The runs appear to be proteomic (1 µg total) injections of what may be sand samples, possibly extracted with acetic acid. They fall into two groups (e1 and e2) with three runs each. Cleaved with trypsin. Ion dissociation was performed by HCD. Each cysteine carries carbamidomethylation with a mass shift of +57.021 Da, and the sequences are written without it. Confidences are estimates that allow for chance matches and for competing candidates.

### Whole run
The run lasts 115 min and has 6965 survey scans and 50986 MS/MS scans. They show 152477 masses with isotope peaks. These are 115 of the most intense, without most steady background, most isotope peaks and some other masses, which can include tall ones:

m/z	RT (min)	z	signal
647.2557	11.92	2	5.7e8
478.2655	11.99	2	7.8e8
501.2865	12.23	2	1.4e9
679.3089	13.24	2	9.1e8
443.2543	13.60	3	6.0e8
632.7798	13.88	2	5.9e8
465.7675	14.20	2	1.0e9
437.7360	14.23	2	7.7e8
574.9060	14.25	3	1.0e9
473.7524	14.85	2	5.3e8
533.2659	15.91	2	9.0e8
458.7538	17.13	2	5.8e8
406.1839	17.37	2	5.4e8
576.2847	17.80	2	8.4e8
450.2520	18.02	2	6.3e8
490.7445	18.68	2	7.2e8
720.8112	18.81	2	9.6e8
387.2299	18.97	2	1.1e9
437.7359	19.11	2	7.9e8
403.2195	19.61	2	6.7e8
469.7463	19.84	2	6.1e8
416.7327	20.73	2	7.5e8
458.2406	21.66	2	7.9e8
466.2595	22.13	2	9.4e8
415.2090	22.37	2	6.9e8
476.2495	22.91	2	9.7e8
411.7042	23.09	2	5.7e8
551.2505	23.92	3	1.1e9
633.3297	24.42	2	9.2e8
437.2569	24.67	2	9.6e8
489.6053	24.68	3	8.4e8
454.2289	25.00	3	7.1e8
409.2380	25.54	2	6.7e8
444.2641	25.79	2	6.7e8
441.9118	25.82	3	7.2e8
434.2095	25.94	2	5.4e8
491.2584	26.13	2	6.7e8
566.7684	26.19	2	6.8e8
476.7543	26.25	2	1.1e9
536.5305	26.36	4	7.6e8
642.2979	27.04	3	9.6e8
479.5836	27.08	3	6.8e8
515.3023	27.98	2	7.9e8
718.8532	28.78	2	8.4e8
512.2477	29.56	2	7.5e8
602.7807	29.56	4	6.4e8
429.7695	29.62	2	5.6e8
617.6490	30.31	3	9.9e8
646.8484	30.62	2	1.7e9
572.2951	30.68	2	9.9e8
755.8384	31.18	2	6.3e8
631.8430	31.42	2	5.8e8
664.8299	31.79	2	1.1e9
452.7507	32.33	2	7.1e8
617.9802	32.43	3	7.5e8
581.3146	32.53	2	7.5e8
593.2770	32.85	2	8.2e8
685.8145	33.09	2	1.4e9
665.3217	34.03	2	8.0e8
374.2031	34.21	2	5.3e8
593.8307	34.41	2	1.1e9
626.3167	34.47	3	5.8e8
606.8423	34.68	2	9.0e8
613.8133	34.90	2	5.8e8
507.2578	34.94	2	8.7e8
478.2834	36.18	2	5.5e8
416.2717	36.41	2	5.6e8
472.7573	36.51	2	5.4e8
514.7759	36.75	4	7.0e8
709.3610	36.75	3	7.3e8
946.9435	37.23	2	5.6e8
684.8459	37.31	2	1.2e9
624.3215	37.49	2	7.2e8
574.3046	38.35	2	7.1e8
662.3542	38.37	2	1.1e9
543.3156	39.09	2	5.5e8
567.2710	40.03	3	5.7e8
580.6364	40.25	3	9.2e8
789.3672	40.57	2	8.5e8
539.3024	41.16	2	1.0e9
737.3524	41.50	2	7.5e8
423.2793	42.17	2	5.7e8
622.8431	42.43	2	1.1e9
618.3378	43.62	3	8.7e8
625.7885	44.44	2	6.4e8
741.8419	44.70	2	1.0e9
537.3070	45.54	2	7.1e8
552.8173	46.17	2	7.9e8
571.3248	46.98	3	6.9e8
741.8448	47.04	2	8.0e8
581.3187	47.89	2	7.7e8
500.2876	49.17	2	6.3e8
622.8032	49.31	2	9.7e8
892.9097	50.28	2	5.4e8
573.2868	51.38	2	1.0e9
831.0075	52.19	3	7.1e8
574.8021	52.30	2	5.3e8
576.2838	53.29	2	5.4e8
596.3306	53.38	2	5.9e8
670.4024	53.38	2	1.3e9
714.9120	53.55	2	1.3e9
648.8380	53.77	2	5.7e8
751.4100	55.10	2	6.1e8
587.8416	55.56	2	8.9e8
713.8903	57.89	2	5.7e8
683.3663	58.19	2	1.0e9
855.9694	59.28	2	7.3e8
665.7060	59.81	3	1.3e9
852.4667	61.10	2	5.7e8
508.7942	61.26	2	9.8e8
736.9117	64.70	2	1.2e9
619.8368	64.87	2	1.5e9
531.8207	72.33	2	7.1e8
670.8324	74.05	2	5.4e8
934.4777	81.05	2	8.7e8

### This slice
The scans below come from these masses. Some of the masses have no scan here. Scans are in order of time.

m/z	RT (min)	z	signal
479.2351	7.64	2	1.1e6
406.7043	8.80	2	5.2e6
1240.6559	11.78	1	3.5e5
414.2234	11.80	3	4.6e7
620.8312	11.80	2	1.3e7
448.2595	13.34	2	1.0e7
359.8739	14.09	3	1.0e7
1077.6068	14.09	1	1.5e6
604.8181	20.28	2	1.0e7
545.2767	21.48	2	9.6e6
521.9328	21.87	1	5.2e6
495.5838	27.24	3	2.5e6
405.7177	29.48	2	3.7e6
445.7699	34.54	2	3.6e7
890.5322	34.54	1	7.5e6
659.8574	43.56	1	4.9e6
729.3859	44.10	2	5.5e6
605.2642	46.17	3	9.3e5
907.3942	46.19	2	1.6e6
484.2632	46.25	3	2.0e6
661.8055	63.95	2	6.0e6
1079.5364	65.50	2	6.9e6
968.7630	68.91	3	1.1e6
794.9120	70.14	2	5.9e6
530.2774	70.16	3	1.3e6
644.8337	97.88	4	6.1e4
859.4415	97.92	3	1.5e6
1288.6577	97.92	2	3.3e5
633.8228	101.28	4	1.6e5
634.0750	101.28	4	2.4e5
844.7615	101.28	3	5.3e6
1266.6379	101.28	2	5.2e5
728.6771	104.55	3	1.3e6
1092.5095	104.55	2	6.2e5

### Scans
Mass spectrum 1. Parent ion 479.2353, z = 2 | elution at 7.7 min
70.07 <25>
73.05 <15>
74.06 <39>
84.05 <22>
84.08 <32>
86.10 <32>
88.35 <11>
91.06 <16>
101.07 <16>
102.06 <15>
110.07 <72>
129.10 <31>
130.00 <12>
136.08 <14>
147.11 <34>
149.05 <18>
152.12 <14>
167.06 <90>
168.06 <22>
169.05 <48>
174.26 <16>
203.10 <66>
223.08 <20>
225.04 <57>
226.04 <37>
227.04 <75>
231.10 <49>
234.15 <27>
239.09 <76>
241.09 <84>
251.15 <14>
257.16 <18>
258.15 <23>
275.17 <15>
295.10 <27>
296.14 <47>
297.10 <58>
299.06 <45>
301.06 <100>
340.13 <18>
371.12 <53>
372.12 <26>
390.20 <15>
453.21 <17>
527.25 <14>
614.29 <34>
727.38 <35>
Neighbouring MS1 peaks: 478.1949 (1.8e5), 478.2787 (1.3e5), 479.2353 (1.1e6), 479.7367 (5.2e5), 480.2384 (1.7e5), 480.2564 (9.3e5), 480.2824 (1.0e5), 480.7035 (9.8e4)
Fragment ions: a(1) = 74.06, imm. E-H2O = 84.05, imm. K-NH3 = 84.08, imm. L/I = 86.10, imm. Q = 101.07, imm. E = 102.06, imm. H = 110.07, y(1)-H2O = 129.10, y(1) = 147.11, a(2) = 203.10, b(2) = 231.10, y(2)-H2O = 257.16, y(2)-NH3 = 258.15, y(2) = 275.17, SHD internal = 340.13, y(3) = 390.20, LSHD internal = 453.21, y(5) = 614.29, y(6) = 727.38
Putative peptide: TELSHDQK (prob. 0.99)

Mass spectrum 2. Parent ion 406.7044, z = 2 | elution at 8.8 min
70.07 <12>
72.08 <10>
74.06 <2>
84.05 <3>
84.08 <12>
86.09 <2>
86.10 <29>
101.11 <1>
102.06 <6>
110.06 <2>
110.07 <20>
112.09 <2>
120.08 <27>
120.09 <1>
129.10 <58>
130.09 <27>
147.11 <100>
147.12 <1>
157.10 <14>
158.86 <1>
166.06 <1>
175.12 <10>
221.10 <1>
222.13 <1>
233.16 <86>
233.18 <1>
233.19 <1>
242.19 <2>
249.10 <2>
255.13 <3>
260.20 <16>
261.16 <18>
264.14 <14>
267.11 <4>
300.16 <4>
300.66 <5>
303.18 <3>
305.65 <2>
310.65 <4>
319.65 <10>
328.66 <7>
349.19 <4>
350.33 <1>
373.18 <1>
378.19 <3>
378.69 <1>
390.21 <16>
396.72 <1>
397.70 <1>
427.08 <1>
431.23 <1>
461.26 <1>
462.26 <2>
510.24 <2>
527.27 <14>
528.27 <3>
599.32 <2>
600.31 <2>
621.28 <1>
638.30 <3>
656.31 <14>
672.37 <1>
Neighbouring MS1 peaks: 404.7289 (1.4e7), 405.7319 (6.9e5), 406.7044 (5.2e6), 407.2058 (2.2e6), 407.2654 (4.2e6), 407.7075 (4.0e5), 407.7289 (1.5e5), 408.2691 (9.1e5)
Fragment ions: imm. V = 72.08, imm. E-H2O = 84.05, imm. E = 102.06, imm. H = 110.07, imm. R-NH3 = 112.09, a(2) = 129.10, b(2) = 157.10, y(1) = 175.12, y(4)-H2O++ = 255.13, y(4)++ = 264.14, y(2) = 303.18, b(6)-H2O++ = 310.65, y(5)++ = 328.66, y(3)-NH3 = 373.18, y(6)++ = 378.19, y(3) = 390.21, precursor-H2O++ = 397.70, b(5) = 510.24, y(4) = 527.27, b(6) = 638.30, y(5) = 656.31
Putative peptide: GVEHSQR (prob. 0.99)

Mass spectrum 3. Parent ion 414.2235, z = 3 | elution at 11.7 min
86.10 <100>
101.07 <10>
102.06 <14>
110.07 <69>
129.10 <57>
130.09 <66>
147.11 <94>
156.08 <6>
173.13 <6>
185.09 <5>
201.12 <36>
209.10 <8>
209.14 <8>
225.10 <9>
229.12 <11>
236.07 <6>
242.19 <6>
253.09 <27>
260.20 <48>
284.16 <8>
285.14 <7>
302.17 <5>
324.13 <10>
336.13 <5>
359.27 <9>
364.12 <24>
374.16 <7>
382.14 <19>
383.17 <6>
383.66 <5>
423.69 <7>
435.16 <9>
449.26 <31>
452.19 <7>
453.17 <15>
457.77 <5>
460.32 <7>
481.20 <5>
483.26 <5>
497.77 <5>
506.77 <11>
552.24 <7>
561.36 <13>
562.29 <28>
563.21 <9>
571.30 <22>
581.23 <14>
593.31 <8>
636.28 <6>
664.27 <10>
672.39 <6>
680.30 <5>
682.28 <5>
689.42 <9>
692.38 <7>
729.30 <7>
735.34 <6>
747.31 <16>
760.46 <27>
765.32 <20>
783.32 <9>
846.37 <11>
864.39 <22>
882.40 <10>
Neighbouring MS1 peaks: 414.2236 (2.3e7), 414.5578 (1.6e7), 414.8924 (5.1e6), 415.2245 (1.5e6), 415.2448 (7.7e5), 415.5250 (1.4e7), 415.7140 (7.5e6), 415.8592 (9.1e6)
Fragment ions: imm. L/I = 86.10, imm. Q = 101.07, imm. E = 102.06, imm. H = 110.07, y(1)-H2O = 129.10, y(1)-NH3 = 130.09, y(1) = 147.11, a(2) = 201.12, HA internal = 209.10, DH-CO internal = 225.10, b(2) = 229.12, y(2)-H2O = 242.19, DH internal = 253.09, y(2) = 260.20, TTV-H2O internal = 284.16, TTV internal = 302.17, DHA internal = 324.13, y(3) = 359.27, EDH-H2O internal = 364.12, EDH internal = 382.14, y(8)++ = 449.26, DHAQ internal = 452.19, y(4) = 460.32, b(4) = 481.20, y(9)-H2O++ = 497.77, y(9)++ = 506.77, b(5) = 552.24, y(5) = 561.36, y(10)-H2O++ = 562.29, y(10)++ = 571.30, y(6)-NH3 = 672.39, b(6) = 680.30, y(6) = 689.42, y(7) = 760.46, b(8)-H2O = 864.39, b(8) = 882.40
Putative peptide: VEDHAQTTVIK (prob. 0.99)

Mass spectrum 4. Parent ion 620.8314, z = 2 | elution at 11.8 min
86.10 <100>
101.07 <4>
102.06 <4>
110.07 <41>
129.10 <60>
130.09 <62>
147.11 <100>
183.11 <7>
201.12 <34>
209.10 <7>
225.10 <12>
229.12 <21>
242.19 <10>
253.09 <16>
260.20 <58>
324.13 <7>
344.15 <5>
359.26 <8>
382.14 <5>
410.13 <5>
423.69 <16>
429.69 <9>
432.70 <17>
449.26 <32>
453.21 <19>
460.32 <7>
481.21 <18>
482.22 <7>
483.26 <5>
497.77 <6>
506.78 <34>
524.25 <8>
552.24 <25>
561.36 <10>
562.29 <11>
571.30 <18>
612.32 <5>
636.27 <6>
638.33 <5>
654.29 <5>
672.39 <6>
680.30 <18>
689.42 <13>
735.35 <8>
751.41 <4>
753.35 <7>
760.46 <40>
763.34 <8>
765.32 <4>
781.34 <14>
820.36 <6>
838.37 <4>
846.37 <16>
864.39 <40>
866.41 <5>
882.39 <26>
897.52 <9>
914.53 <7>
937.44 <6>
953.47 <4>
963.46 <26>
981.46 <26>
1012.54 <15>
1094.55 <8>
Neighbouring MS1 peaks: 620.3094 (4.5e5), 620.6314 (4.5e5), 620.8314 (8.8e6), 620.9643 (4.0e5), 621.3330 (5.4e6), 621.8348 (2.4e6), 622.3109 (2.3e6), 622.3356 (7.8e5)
The same neutral mass as scan 3, at another charge and at about the same time. Shared peaks include that scan's y(3), y(4), y(5), y(6), y(7), y(8)++, y(9)++ and y(10)++.
Fragment ions: imm. L/I = 86.10, imm. Q = 101.07, imm. E = 102.06, imm. H = 110.07, y(1)-H2O = 129.10, y(1)-NH3 = 130.09, y(1) = 147.11, a(2) = 201.12, HA internal = 209.10, DH-CO internal = 225.10, b(2) = 229.12, y(2)-H2O = 242.19, DH internal = 253.09, y(2) = 260.20, DHA internal = 324.13, b(3) = 344.15, y(3) = 359.26, EDH internal = 382.14, b(8)-H2O++ = 432.70, y(8)++ = 449.26, a(4) = 453.21, y(4) = 460.32, b(4) = 481.21, y(9)-H2O++ = 497.77, y(9)++ = 506.78, a(5) = 524.25, b(5) = 552.24, y(5) = 561.36, y(10)-H2O++ = 562.29, y(10)++ = 571.30, precursor-NH3++ = 612.32, y(6)-NH3 = 672.39, b(6) = 680.30, y(6) = 689.42, a(7) = 753.35, y(7) = 760.46, b(7)-H2O = 763.34, b(7) = 781.34, b(8)-H2O = 864.39, b(8) = 882.39, y(8) = 897.52, a(9) = 953.47, b(9)-H2O = 963.46, b(9) = 981.46, y(9) = 1012.54, b(10) = 1094.55
Putative peptide: VEDHAQTTVIK (prob. 0.99)

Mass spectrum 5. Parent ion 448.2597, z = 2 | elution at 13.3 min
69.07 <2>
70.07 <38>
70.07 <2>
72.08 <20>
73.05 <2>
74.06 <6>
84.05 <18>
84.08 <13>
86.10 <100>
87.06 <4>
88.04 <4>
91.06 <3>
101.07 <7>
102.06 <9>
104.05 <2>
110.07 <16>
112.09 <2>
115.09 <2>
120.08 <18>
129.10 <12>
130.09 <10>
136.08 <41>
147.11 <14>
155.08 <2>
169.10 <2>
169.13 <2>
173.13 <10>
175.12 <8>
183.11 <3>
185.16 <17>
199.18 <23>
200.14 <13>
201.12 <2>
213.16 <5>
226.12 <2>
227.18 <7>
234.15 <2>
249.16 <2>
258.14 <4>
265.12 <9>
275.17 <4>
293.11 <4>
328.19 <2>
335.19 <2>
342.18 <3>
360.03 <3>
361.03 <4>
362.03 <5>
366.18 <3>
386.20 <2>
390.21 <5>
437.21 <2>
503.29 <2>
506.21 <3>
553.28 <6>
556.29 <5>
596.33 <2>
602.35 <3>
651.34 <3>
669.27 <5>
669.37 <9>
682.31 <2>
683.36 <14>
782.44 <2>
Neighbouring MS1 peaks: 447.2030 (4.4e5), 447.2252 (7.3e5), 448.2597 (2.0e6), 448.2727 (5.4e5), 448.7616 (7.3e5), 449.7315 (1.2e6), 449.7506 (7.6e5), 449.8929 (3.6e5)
Fragment ions: imm. V = 72.08, imm. L/I = 86.10, imm. H = 110.07, imm. R-NH3 = 112.09, y(1) = 175.12, a(2) = 185.16, b(2) = 213.16, y(7)++ = 342.18, y(6) = 596.33, y(7) = 683.36, y(8) = 782.44
Putative peptide: IVSGGIHGR (prob. 0.30); alternatively anything else (prob. 0.70)

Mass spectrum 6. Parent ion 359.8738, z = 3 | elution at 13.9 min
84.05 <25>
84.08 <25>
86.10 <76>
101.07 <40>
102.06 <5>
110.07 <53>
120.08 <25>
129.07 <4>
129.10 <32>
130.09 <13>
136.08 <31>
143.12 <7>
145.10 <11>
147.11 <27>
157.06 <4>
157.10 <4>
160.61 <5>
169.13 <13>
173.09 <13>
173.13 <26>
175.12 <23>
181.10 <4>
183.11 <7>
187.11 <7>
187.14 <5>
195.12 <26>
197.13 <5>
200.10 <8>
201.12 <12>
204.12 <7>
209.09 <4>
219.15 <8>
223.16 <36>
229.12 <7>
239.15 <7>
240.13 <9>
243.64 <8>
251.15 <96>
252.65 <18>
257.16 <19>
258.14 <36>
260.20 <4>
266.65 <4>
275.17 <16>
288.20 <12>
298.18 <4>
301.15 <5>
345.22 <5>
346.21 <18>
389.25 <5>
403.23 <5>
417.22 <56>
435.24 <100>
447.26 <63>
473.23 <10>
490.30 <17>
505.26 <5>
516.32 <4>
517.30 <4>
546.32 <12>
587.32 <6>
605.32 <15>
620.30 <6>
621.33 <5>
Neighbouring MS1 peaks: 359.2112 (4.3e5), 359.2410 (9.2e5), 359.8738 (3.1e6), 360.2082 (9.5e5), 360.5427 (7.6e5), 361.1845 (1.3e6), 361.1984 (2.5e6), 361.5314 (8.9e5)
Fragment ions: imm. Q-NH3 = 84.05, imm. K-NH3 = 84.08, imm. L/I = 86.10, imm. Q = 101.07, imm. H = 110.07, y(1)-H2O = 129.10, y(1)-NH3 = 130.09, TA-CO internal = 145.10, y(1) = 147.11, PV-CO internal = 169.13, TA internal = 173.09, VT-CO internal = 173.13, VT-H2O internal = 183.11, PV internal = 197.13, AQ internal = 200.10, VT internal = 201.12, a(2) = 223.16, b(2) = 251.15, y(2)-H2O = 257.16, y(2)-NH3 = 258.14, b(5)++ = 266.65, y(2) = 275.17, LPS internal = 298.18, TAQ internal = 301.15, y(3) = 346.21, b(4)-H2O = 417.22, b(4) = 435.24, y(4) = 447.26, y(5) = 546.32
Putative peptide: HLPSPVTAQK (prob. 0.99)

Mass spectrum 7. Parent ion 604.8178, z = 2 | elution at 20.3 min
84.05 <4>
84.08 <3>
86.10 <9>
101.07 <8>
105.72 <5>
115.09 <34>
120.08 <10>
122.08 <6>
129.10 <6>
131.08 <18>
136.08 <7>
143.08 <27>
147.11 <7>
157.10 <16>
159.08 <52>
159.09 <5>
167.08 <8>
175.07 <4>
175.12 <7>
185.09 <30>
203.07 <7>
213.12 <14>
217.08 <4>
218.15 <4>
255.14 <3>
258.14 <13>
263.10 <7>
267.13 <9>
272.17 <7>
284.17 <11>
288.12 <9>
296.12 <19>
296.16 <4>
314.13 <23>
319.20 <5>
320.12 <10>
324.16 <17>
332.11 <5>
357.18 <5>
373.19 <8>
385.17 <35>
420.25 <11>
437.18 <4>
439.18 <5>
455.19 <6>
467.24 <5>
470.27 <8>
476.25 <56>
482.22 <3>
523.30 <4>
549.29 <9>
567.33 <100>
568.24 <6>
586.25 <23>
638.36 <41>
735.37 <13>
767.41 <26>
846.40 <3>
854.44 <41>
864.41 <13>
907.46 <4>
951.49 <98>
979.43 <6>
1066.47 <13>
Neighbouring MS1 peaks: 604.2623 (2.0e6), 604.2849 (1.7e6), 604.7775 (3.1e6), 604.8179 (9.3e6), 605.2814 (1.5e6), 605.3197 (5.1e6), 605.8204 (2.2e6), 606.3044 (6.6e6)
Fragment ions: imm. E-H2O = 84.05, a(2) = 131.08, PS-CO internal = 157.10, b(2) = 159.08, PS-H2O internal = 167.08, y(1) = 175.12, PS internal = 185.09, SE internal = 217.08, y(2)-NH3 = 255.14, b(3) = 258.14, y(2) = 272.17, SEA internal = 288.12, PSE-H2O internal = 296.12, PPT internal = 296.16, PSE internal = 314.13, PSEA internal = 385.17, y(9)-H2O++ = 467.24, y(4) = 470.27, y(9)++ = 476.25, PSEAP internal = 482.22, y(5) = 567.33, y(6) = 638.36, y(7) = 767.41, y(8) = 854.44, y(9) = 951.49
Putative peptide: SAVPSEAPPTPR (prob. 0.99)

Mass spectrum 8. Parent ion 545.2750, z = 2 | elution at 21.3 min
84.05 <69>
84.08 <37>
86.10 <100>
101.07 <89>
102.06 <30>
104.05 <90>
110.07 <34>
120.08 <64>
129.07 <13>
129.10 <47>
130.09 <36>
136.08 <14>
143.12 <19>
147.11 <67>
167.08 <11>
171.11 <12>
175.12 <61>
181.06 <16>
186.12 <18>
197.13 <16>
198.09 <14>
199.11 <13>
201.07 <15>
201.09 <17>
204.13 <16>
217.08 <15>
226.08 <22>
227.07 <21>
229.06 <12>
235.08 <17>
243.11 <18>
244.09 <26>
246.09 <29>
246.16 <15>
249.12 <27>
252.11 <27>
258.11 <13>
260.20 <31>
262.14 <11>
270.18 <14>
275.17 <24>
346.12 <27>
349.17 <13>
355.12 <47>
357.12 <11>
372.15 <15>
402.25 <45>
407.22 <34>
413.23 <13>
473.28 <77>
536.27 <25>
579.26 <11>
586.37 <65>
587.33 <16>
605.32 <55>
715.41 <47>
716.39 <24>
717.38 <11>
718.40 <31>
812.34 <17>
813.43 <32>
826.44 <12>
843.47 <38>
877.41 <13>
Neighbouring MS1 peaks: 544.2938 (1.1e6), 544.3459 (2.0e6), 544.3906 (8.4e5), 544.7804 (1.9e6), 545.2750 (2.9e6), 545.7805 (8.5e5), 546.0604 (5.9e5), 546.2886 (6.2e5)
Fragment ions: imm. E-H2O = 84.05, imm. K-NH3 = 84.08, imm. L/I = 86.10, a(1) = 101.07, imm. E = 102.06, y(1)-H2O = 129.10, y(1)-NH3 = 130.09, y(1) = 147.11, b(2)-H2O = 226.08, b(2)-NH3 = 227.07, b(2) = 244.09, y(2) = 260.20, SEE internal = 346.12, b(3)-NH3 = 355.12, b(3) = 372.15, precursor-H2O++ = 536.27, y(5) = 605.32, y(6) = 718.40, b(7)-H2O = 812.34
Putative peptide: QDQISEEIK (prob. 0.99)

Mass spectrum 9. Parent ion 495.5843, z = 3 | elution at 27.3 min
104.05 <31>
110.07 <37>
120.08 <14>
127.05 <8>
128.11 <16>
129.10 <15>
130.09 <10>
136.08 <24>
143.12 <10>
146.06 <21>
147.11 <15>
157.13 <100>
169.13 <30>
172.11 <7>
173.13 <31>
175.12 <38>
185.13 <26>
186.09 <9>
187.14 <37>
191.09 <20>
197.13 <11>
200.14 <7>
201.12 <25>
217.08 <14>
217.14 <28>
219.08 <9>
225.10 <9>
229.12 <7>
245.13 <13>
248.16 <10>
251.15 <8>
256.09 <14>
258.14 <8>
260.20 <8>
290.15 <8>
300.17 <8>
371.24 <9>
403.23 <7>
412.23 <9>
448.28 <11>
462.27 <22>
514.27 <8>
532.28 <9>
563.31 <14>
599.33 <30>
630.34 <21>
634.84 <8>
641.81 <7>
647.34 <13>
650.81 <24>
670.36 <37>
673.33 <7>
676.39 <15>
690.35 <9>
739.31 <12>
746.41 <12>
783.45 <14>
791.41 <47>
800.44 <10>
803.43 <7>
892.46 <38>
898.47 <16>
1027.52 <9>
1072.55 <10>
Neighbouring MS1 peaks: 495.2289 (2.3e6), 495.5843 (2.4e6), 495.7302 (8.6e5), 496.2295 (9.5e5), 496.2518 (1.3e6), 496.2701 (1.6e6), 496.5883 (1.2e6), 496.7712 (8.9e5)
Fragment ions: imm. H = 110.07, a(2) = 157.13, y(1) = 175.12, b(2) = 185.13, IGS internal = 258.14, y(5)++ = 300.17, y(4) = 462.27, y(9)++ = 514.27, y(5) = 599.33, y(12)-H2O++ = 641.81, y(12)++ = 650.81, y(6) = 670.36, y(7) = 783.45, y(8) = 898.47, y(9) = 1027.52
Putative peptide: AIGSEEDLAHSSIR (prob. 0.98)
Likely interfering peptide: VTDIDSLTK/2 at m/z 496.27, with y(1) = 147.11, b(2) = 201.12, y(2) = 248.16, y(4) = 448.28, y(5) = 563.31, y(6) = 676.39, y(7) = 791.41, y(8) = 892.46

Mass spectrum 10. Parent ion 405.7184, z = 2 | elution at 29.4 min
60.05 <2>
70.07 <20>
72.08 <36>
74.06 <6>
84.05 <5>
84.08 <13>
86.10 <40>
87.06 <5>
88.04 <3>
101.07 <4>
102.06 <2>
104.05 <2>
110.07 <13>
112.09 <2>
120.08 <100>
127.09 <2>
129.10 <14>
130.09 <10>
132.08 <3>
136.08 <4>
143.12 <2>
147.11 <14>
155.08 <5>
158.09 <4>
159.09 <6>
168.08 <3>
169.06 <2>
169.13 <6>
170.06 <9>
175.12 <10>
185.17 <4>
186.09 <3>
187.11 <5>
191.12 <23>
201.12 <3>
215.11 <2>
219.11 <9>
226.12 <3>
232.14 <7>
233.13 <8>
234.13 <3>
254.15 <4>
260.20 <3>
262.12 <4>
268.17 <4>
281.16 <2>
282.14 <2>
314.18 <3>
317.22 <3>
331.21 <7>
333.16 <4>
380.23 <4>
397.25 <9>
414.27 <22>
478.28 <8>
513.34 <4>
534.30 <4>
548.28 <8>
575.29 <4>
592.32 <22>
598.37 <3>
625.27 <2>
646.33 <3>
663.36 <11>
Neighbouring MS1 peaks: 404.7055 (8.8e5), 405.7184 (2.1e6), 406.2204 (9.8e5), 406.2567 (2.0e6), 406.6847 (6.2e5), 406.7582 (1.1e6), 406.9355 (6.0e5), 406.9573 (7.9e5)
Fragment ions: imm. V = 72.08, imm. N = 87.06, imm. R-NH3 = 112.09, imm. F = 120.08, y(1)-NH3 = 158.09, y(1) = 175.12, AN internal = 186.09, a(2) = 191.12, y(2)-NH3 = 215.11, b(2) = 219.11, y(2) = 232.14, NF-CO internal = 234.13, NF internal = 262.12, y(3)-NH3 = 314.18, y(3) = 331.21, b(3) = 333.16, y(4) = 478.28, y(5)-NH3 = 575.29, y(5) = 592.32, y(6)-NH3 = 646.33, y(6) = 663.36
Putative peptide: FANFVGR (prob. 0.99)

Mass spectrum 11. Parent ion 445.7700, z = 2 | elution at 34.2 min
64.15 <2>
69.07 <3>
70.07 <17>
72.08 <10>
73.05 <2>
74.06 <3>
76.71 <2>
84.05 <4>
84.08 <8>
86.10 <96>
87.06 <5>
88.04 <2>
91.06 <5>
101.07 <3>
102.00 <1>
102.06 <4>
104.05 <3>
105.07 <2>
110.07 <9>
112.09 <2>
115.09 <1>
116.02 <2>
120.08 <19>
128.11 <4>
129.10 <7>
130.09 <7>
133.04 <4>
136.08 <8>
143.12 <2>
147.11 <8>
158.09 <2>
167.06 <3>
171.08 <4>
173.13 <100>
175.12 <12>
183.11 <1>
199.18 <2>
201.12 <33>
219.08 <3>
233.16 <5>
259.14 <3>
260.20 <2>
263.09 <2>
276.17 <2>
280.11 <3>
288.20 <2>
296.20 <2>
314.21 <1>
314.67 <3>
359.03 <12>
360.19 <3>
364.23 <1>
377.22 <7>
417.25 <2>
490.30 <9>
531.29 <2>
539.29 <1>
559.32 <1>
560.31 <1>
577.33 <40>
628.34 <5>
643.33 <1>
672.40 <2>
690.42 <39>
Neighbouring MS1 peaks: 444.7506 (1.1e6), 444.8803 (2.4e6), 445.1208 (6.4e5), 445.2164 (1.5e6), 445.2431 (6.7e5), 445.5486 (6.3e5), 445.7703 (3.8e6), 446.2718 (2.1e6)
Fragment ions: imm. T = 74.06, imm. L/I = 86.10, imm. R-NH3 = 112.09, y(1)-NH3 = 158.09, a(2) = 173.13, y(1) = 175.12, b(2)-H2O = 183.11, b(2) = 201.12, y(2)-NH3 = 259.14, y(2) = 276.17, b(3)-H2O = 296.20, b(3) = 314.21, y(3)-NH3 = 360.19, y(3) = 377.22, y(4) = 490.30, y(5)-H2O = 559.32, y(5)-NH3 = 560.31, y(5) = 577.33, y(6)-H2O = 672.40, y(6) = 690.42
Putative peptide: SIISLTTR (prob. 0.99)

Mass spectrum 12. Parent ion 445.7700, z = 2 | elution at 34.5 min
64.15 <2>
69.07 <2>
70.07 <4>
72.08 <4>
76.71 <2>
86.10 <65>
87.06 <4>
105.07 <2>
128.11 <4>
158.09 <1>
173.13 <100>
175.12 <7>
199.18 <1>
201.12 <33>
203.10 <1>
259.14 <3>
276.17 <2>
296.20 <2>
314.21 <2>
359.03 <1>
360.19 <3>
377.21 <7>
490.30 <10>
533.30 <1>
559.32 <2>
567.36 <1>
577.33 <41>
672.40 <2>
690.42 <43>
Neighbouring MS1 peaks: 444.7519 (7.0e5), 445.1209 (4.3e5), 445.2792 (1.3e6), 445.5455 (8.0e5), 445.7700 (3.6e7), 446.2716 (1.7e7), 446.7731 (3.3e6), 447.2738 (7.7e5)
The same precursor as scan 11 and at about the same time. Shared peaks include that scan's b(2), b(3), y(1), y(2), y(3), y(4), y(5) and y(6).
Fragment ions: imm. L/I = 86.10, y(1)-NH3 = 158.09, a(2) = 173.13, y(1) = 175.12, b(2) = 201.12, TT internal = 203.10, y(2)-NH3 = 259.14, y(2) = 276.17, b(3)-H2O = 296.20, b(3) = 314.21, y(3)-NH3 = 360.19, y(3) = 377.21, y(4) = 490.30, y(5)-H2O = 559.32, y(5) = 577.33, y(6)-H2O = 672.40, y(6) = 690.42
Putative peptide: SIISLTTR (prob. 0.99)

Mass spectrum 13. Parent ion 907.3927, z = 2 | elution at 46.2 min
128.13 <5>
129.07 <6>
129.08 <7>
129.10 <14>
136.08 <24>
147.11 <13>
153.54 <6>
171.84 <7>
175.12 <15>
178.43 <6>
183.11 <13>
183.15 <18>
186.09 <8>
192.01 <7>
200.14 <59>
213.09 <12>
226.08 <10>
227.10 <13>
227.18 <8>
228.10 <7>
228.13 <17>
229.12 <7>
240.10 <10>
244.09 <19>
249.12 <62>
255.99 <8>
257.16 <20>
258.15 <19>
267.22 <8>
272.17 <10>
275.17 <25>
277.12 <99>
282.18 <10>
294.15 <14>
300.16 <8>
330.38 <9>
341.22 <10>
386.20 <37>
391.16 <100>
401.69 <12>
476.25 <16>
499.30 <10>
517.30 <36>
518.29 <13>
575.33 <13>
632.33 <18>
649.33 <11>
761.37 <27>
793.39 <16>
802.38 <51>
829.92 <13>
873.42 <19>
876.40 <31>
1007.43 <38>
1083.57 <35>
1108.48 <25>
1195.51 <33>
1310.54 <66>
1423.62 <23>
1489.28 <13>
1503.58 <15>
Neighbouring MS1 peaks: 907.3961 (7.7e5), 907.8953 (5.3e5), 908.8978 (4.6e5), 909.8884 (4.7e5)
Fragment ions: y(1)-H2O = 129.10, y(1) = 147.11, NI-CO internal = 200.14, EN-H2O internal = 226.08, NI internal = 228.13, ID internal = 229.12, EN internal = 244.09, a(2) = 249.12, y(2)-H2O = 257.16, y(2)-NH3 = 258.15, y(2) = 275.17, b(2) = 277.12, y(3)-H2O = 386.20, b(3) = 391.16, y(4) = 517.30, y(5) = 632.33, y(6) = 761.37, y(7) = 876.40, y(8) = 1007.43, y(9) = 1108.48, y(10) = 1195.51, y(11) = 1310.54, y(12) = 1423.62
Putative peptide: FENIDSTMDEDLEQK (prob. 0.99)

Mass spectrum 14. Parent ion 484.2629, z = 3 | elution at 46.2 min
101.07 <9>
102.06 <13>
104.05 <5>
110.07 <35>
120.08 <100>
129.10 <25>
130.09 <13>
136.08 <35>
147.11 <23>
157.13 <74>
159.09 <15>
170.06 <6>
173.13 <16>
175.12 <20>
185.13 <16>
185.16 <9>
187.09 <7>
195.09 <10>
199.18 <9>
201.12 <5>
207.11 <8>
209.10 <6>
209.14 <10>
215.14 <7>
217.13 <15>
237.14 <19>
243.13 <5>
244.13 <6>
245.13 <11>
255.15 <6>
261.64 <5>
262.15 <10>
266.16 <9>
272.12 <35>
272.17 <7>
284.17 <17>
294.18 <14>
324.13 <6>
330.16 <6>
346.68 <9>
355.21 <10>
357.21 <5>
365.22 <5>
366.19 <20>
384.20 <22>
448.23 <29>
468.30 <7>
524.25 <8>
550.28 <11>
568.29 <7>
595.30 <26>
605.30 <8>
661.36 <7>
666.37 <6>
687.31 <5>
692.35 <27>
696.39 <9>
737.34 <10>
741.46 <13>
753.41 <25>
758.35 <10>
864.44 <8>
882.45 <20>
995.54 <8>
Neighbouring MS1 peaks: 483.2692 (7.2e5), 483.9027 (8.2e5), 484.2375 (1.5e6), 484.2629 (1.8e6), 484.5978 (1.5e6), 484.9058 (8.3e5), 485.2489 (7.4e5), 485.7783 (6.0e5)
Fragment ions: imm. E = 102.06, imm. M = 104.05, imm. H = 110.07, y(1)-H2O = 129.10, y(1)-NH3 = 130.09, y(1) = 147.11, a(2) = 157.13, b(2) = 185.13, y(2)-H2O = 266.16, GDV internal = 272.12, y(2) = 284.17, y(3) = 355.21, y(4) = 468.30, PMLAH internal = 550.28, y(6) = 696.39, y(7) = 753.41, y(8)-H2O = 864.44, y(8) = 882.45, y(9) = 995.54
Putative peptide: AIGDVIEGPMLAHK (prob. 0.99)

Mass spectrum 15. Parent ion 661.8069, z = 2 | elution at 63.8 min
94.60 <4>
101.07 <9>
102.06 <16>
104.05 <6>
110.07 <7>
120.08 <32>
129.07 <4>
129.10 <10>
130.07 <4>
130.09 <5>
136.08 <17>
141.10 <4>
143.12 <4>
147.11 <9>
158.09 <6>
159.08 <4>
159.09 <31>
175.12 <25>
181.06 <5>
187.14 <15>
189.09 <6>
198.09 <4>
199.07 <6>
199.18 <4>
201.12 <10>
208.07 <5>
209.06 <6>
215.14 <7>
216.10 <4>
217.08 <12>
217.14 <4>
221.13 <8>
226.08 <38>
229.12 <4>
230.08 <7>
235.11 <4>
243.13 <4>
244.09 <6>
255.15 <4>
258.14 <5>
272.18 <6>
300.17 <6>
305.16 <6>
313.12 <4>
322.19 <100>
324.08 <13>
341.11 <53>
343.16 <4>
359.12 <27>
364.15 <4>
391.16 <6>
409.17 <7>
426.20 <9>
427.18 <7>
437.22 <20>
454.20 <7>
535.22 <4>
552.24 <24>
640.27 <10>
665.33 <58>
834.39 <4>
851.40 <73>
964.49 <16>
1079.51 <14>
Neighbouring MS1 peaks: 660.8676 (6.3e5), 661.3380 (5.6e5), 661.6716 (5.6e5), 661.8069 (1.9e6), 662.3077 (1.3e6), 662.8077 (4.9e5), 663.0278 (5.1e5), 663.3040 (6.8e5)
Fragment ions: a(1) = 102.06, imm. F = 120.08, y(1)-NH3 = 158.09, imm. W = 159.09, y(1) = 175.12, DL-CO internal = 201.12, a(2) = 216.10, b(2)-H2O = 226.08, DL internal = 229.12, ND internal = 230.08, b(2) = 244.09, LW-CO internal = 272.18, LW internal = 300.17, y(2)-NH3 = 305.16, y(2) = 322.19, b(3)-H2O = 341.11, NDL internal = 343.16, b(3) = 359.12, y(3) = 437.22, b(4)-H2O = 454.20, y(4) = 552.24, b(5)-H2O = 640.27, y(5) = 665.33, y(6)-NH3 = 834.39, y(6) = 851.40, y(7) = 964.49, y(8) = 1079.51
Putative peptide: ENDLWLDDFR (prob. 0.99)

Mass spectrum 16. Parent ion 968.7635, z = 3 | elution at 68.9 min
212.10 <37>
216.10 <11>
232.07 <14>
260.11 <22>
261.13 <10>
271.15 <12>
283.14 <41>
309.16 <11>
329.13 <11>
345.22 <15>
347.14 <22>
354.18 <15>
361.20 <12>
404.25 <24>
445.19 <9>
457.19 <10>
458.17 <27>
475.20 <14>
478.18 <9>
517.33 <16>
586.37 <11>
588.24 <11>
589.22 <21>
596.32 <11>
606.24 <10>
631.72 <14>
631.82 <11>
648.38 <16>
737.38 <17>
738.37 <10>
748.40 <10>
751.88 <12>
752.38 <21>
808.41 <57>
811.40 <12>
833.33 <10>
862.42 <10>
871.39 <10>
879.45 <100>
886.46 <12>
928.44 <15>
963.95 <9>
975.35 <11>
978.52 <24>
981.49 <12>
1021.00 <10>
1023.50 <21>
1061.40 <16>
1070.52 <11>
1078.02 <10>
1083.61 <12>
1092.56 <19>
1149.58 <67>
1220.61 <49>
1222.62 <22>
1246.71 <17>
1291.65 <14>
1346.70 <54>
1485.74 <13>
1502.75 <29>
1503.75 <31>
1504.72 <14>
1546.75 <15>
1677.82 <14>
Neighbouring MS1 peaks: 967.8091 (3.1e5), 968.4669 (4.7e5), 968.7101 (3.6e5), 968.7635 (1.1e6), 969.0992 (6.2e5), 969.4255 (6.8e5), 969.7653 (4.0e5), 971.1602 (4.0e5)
Fragment ions: PN internal = 212.10, b(2) = 216.10, AC internal = 232.07, MQ internal = 260.11, PNA internal = 283.14, b(3)-H2O = 329.13, b(3) = 347.14, PNAA internal = 354.18, y(4) = 404.25, NVAC internal = 445.19, b(4)-NH3 = 458.17, b(4) = 475.20, SMQM internal = 478.18, y(5) = 517.33, b(5)-NH3 = 589.22, b(5) = 606.24, y(6) = 648.38, y(15)++ = 751.88, y(15)++ M+1 = 752.38, y(7) = 808.41, y(8)-NH3 = 862.42, y(8) = 879.45, y(9) = 978.52, y(10) = 1092.56, y(11) = 1149.58, y(12) = 1220.61, y(13) = 1291.65, y(15) = 1502.75, y(15) M+1 = 1503.75
Putative peptide: QSMQMMNGTSMSSPNAAGNVACMLSGLK selected as M+1 (prob. 0.95)

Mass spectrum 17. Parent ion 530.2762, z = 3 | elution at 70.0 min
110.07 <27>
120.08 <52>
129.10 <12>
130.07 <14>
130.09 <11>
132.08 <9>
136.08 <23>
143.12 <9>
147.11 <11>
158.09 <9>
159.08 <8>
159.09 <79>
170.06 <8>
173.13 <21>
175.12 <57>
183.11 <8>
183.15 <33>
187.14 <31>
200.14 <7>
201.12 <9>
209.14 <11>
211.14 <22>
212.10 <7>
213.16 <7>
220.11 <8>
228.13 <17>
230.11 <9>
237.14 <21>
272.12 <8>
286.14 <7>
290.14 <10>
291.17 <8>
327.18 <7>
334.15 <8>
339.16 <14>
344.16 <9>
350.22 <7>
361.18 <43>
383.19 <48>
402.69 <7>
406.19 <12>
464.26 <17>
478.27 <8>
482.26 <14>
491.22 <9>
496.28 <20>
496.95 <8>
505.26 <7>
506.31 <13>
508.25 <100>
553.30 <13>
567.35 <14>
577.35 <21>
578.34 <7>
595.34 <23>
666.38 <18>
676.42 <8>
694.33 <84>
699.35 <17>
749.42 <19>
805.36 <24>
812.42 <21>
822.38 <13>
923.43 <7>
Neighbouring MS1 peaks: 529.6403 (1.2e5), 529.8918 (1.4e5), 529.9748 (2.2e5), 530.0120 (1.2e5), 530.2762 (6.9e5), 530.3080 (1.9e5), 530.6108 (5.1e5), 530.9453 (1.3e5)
Fragment ions: imm. F = 120.08, y(1)-NH3 = 158.09, imm. W = 159.09, y(1) = 175.12, a(2) = 183.15, b(2) = 211.14, TQ-H2O internal = 212.10, TQ internal = 230.11, GDV internal = 272.12, IGD internal = 286.14, y(2) = 290.14, y(5)-NH3++ = 339.16, y(3)-NH3 = 344.16, y(3) = 361.18, PIGD internal = 383.19, y(6)-H2O++ = 402.69, b(5)-H2O = 478.27, PIGDV internal = 482.26, y(4)-NH3 = 491.22, b(5) = 496.28, y(4) = 508.25, PIGDVA internal = 553.30, a(6) = 567.35, b(6) = 595.34, b(7) = 666.38, y(5) = 694.33, b(8)-H2O = 749.42, y(6)-NH3 = 805.36, y(6) = 822.38, y(7) = 923.43
Putative peptide: LPIGDVATQWFADR (prob. 0.99)

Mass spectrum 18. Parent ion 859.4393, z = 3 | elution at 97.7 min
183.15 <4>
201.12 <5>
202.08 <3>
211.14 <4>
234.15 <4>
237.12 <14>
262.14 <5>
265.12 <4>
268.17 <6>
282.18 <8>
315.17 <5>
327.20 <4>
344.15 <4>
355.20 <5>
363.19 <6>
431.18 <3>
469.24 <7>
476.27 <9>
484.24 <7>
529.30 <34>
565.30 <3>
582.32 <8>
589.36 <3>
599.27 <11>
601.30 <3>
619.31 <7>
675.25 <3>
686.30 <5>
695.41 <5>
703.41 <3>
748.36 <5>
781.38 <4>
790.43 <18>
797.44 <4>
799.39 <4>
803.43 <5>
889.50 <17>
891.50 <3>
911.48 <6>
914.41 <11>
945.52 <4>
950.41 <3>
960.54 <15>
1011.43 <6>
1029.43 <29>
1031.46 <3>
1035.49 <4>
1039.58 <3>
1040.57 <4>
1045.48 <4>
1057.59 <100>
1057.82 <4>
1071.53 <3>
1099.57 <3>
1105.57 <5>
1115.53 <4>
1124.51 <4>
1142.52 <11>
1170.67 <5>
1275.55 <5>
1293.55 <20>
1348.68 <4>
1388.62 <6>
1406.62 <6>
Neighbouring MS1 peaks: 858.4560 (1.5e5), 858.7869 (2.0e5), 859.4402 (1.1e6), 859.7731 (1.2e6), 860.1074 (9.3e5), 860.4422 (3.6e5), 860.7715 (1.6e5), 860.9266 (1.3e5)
Fragment ions: IP-CO internal = 183.15, SL internal = 201.12, SN internal = 202.08, IP internal = 211.14, a(2) = 237.12, y(2) = 262.14, b(2) = 265.12, PAV internal = 268.17, IPA internal = 282.18, SNI internal = 315.17, LDD internal = 344.15, PSGL internal = 355.20, y(3) = 363.19, DSLD internal = 431.18, PAVSN internal = 469.24, y(4) = 476.27, PSGLE internal = 484.24, y(10)++ = 529.30, PAVSNI internal = 582.32, y(5) = 589.36, PSGLED internal = 599.27, b(6)-H2O = 601.30, b(6) = 619.31, y(6) = 703.41, b(7) = 748.36, y(7) = 790.43, y(8) = 889.50, b(9) = 950.41, y(9) = 960.54, y(10)-H2O = 1039.58, y(10)-NH3 = 1040.57, b(10)-H2O = 1045.48, y(10) = 1057.59, y(21)-NH3++ = 1099.57, y(11) = 1170.67, b(12)-H2O = 1275.55, b(12) = 1293.55, b(13)-H2O = 1388.62, b(13) = 1406.62
Putative peptide: TYPSGLEDSLDDIIPAVSNILTDK (prob. 0.99)

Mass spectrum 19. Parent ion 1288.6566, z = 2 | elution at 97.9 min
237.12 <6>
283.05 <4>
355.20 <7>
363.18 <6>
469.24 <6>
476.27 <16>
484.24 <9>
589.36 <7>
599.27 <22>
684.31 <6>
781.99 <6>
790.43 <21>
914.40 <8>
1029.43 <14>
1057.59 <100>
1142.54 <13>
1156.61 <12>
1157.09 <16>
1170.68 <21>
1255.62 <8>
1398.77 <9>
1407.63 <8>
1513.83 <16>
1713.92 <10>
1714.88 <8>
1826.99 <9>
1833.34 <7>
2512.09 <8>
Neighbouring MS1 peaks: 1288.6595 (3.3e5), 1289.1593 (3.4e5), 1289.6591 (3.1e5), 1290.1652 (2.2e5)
The same neutral mass as scan 18, at another charge and at about the same time. Shared peaks include scan 18's y(3), y(4), y(5), y(7), y(10) and y(11).
Fragment ions: a(2) = 237.12, PSGL internal = 355.20, y(3) = 363.18, PAVSN internal = 469.24, y(4) = 476.27, PSGLE internal = 484.24, y(5) = 589.36, PSGLED internal = 599.27, y(7) = 790.43, y(10) = 1057.59, y(22)++ = 1156.61, y(11) = 1170.68, y(13) = 1398.77, y(14) = 1513.83, y(16) = 1713.92
Putative peptide: TYPSGLEDSLDDIIPAVSNILTDK (prob. 0.90)

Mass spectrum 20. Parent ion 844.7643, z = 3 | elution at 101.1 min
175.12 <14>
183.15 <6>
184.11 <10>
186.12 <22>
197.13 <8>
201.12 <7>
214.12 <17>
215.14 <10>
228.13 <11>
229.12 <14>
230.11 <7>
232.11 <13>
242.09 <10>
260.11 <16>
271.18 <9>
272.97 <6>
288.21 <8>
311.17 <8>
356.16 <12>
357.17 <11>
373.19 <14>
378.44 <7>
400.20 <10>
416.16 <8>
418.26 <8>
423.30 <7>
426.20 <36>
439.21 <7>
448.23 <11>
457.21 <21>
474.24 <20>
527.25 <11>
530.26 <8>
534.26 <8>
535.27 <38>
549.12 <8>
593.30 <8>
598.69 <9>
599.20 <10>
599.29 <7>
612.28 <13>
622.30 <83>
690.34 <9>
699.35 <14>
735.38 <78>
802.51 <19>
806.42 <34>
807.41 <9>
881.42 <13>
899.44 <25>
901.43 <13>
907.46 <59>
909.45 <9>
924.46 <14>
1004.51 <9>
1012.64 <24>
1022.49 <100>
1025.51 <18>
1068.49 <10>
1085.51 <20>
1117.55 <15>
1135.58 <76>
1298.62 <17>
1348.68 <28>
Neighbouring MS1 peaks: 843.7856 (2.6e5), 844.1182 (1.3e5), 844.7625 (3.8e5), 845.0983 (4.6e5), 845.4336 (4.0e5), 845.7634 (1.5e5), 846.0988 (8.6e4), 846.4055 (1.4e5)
Fragment ions: y(1) = 175.12, VN-CO internal = 186.12, PV internal = 197.13, LS internal = 201.12, VN internal = 214.12, IT internal = 215.14, ID internal = 229.12, a(2) = 232.11, b(2)-H2O = 242.09, b(2) = 260.11, y(2)-NH3 = 271.18, y(2) = 288.21, PVN internal = 311.17, b(3)-NH3 = 356.16, b(3) = 373.19, WVN internal = 400.20, NDW internal = 416.16, PVND internal = 426.20, y(3) = 448.23, b(4)-NH3 = 457.21, b(4) = 474.24, y(4) = 535.27, PVNDW internal = 612.28, y(5) = 622.30, y(6) = 735.38, y(7) = 806.42, b(8)-H2O = 881.42, b(8) = 899.44, y(8) = 907.46, y(9) = 1022.49, b(9)-NH3 = 1068.49, b(9) = 1085.51, y(10) = 1135.58, b(11) = 1298.62, y(12) = 1348.68
Putative peptide: QMITPVNDWVNVIDTALSSCIR (prob. 0.90)

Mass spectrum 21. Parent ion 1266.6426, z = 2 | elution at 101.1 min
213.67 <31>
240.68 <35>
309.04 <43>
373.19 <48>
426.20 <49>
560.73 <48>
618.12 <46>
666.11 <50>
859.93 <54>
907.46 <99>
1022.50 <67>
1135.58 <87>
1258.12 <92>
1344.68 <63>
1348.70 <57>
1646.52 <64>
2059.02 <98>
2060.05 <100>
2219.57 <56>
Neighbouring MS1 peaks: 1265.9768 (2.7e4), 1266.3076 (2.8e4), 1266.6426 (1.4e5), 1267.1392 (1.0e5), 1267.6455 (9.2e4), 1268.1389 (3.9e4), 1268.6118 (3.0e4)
The same neutral mass as scan 20, at another charge and at about the same time. Shared peaks include that scan's b(3), y(8), y(9), y(10) and y(12).
Fragment ions: b(3) = 373.19, PVND internal = 426.20, y(8) = 907.46, y(9) = 1022.50, y(10) = 1135.58, precursor-NH3++ = 1258.12, y(12) = 1348.70, y(18) = 2059.02
Putative peptide: QMITPVNDWVNVIDTALSSCIR (prob. 0.90)

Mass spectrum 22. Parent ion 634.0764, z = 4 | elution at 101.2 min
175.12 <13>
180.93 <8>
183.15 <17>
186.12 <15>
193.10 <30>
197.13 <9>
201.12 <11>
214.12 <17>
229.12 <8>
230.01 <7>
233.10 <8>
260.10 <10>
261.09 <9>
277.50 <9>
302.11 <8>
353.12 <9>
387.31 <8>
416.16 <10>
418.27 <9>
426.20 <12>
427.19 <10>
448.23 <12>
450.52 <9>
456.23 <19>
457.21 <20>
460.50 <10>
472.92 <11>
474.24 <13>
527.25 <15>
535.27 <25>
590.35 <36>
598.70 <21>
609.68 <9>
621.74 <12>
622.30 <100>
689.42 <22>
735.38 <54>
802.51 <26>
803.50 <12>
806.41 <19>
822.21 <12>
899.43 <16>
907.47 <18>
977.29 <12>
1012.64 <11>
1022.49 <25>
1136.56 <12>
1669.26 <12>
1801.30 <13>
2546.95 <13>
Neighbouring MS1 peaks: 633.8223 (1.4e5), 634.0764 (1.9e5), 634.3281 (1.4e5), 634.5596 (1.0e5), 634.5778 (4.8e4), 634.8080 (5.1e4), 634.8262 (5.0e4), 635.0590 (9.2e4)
Fragment ions: y(1) = 175.12, VN-CO internal = 186.12, PV internal = 197.13, LS internal = 201.12, VN internal = 214.12, ID internal = 229.12, b(2) = 260.10, NDW internal = 416.16, PVND internal = 426.20, y(3) = 448.23, b(4)-H2O = 456.23, b(4)-NH3 = 457.21, b(4) = 474.24, y(4) = 535.27, y(5) = 622.30, y(6) = 735.38, y(7) = 806.41, b(8) = 899.43, y(8) = 907.47, y(9) = 1022.49
Putative peptide: QMITPVNDWVNVIDTALSSCIR selected as M+1 (prob. 0.85); alternatively anything else (prob. 0.15)

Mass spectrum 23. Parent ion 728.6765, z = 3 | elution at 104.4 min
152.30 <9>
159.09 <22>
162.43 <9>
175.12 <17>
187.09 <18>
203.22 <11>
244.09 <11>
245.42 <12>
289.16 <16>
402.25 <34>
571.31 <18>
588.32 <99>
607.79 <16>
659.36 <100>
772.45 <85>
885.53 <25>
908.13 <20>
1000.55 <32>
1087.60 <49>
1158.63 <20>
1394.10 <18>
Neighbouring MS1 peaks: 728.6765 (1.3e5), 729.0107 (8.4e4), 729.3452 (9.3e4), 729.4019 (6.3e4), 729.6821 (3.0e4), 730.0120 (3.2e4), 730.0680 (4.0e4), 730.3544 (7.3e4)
Fragment ions: imm. W = 159.09, y(1) = 175.12, EN internal = 244.09, y(2) = 289.16, y(3) = 402.25, y(4) = 588.32, y(5) = 659.36, y(6) = 772.45, y(7) = 885.53, y(8) = 1000.55, y(9) = 1087.60, y(10) = 1158.63
Putative peptide: MMEDYENLASDLLAWINR (prob. 0.99)

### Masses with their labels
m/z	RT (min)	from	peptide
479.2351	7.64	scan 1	TELSHDQK
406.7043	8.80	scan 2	GVEHSQR
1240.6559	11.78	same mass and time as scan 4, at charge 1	VEDHAQTTVIK
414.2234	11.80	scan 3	VEDHAQTTVIK
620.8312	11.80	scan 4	VEDHAQTTVIK
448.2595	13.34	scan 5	IVSGGIHGR (only a guess)
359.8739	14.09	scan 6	HLPSPVTAQK
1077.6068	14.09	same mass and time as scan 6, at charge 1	HLPSPVTAQK
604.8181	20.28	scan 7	SAVPSEAPPTPR
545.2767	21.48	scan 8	QDQISEEIK
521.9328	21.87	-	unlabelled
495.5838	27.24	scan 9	AIGSEEDLAHSSIR
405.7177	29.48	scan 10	FANFVGR
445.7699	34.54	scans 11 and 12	SIISLTTR
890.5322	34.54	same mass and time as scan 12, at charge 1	SIISLTTR
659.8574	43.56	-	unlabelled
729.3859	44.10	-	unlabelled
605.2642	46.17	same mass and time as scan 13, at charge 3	FENIDSTMDEDLEQK
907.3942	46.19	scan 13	FENIDSTMDEDLEQK
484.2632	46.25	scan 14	AIGDVIEGPMLAHK
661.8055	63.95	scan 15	ENDLWLDDFR
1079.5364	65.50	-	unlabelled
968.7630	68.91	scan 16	QSMQMMNGTSMSSPNAAGNVACMLSGLK selected as M+1
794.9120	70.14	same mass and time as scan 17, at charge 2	LPIGDVATQWFADR
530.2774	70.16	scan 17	LPIGDVATQWFADR
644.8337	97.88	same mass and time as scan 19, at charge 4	TYPSGLEDSLDDIIPAVSNILTDK
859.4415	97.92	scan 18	TYPSGLEDSLDDIIPAVSNILTDK
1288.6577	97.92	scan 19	TYPSGLEDSLDDIIPAVSNILTDK
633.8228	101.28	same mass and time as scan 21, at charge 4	QMITPVNDWVNVIDTALSSCIR
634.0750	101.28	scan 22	QMITPVNDWVNVIDTALSSCIR selected as M+1
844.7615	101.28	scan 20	QMITPVNDWVNVIDTALSSCIR
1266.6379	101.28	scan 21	QMITPVNDWVNVIDTALSSCIR
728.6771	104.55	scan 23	MMEDYENLASDLLAWINR
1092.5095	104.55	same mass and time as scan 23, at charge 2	MMEDYENLASDLLAWINR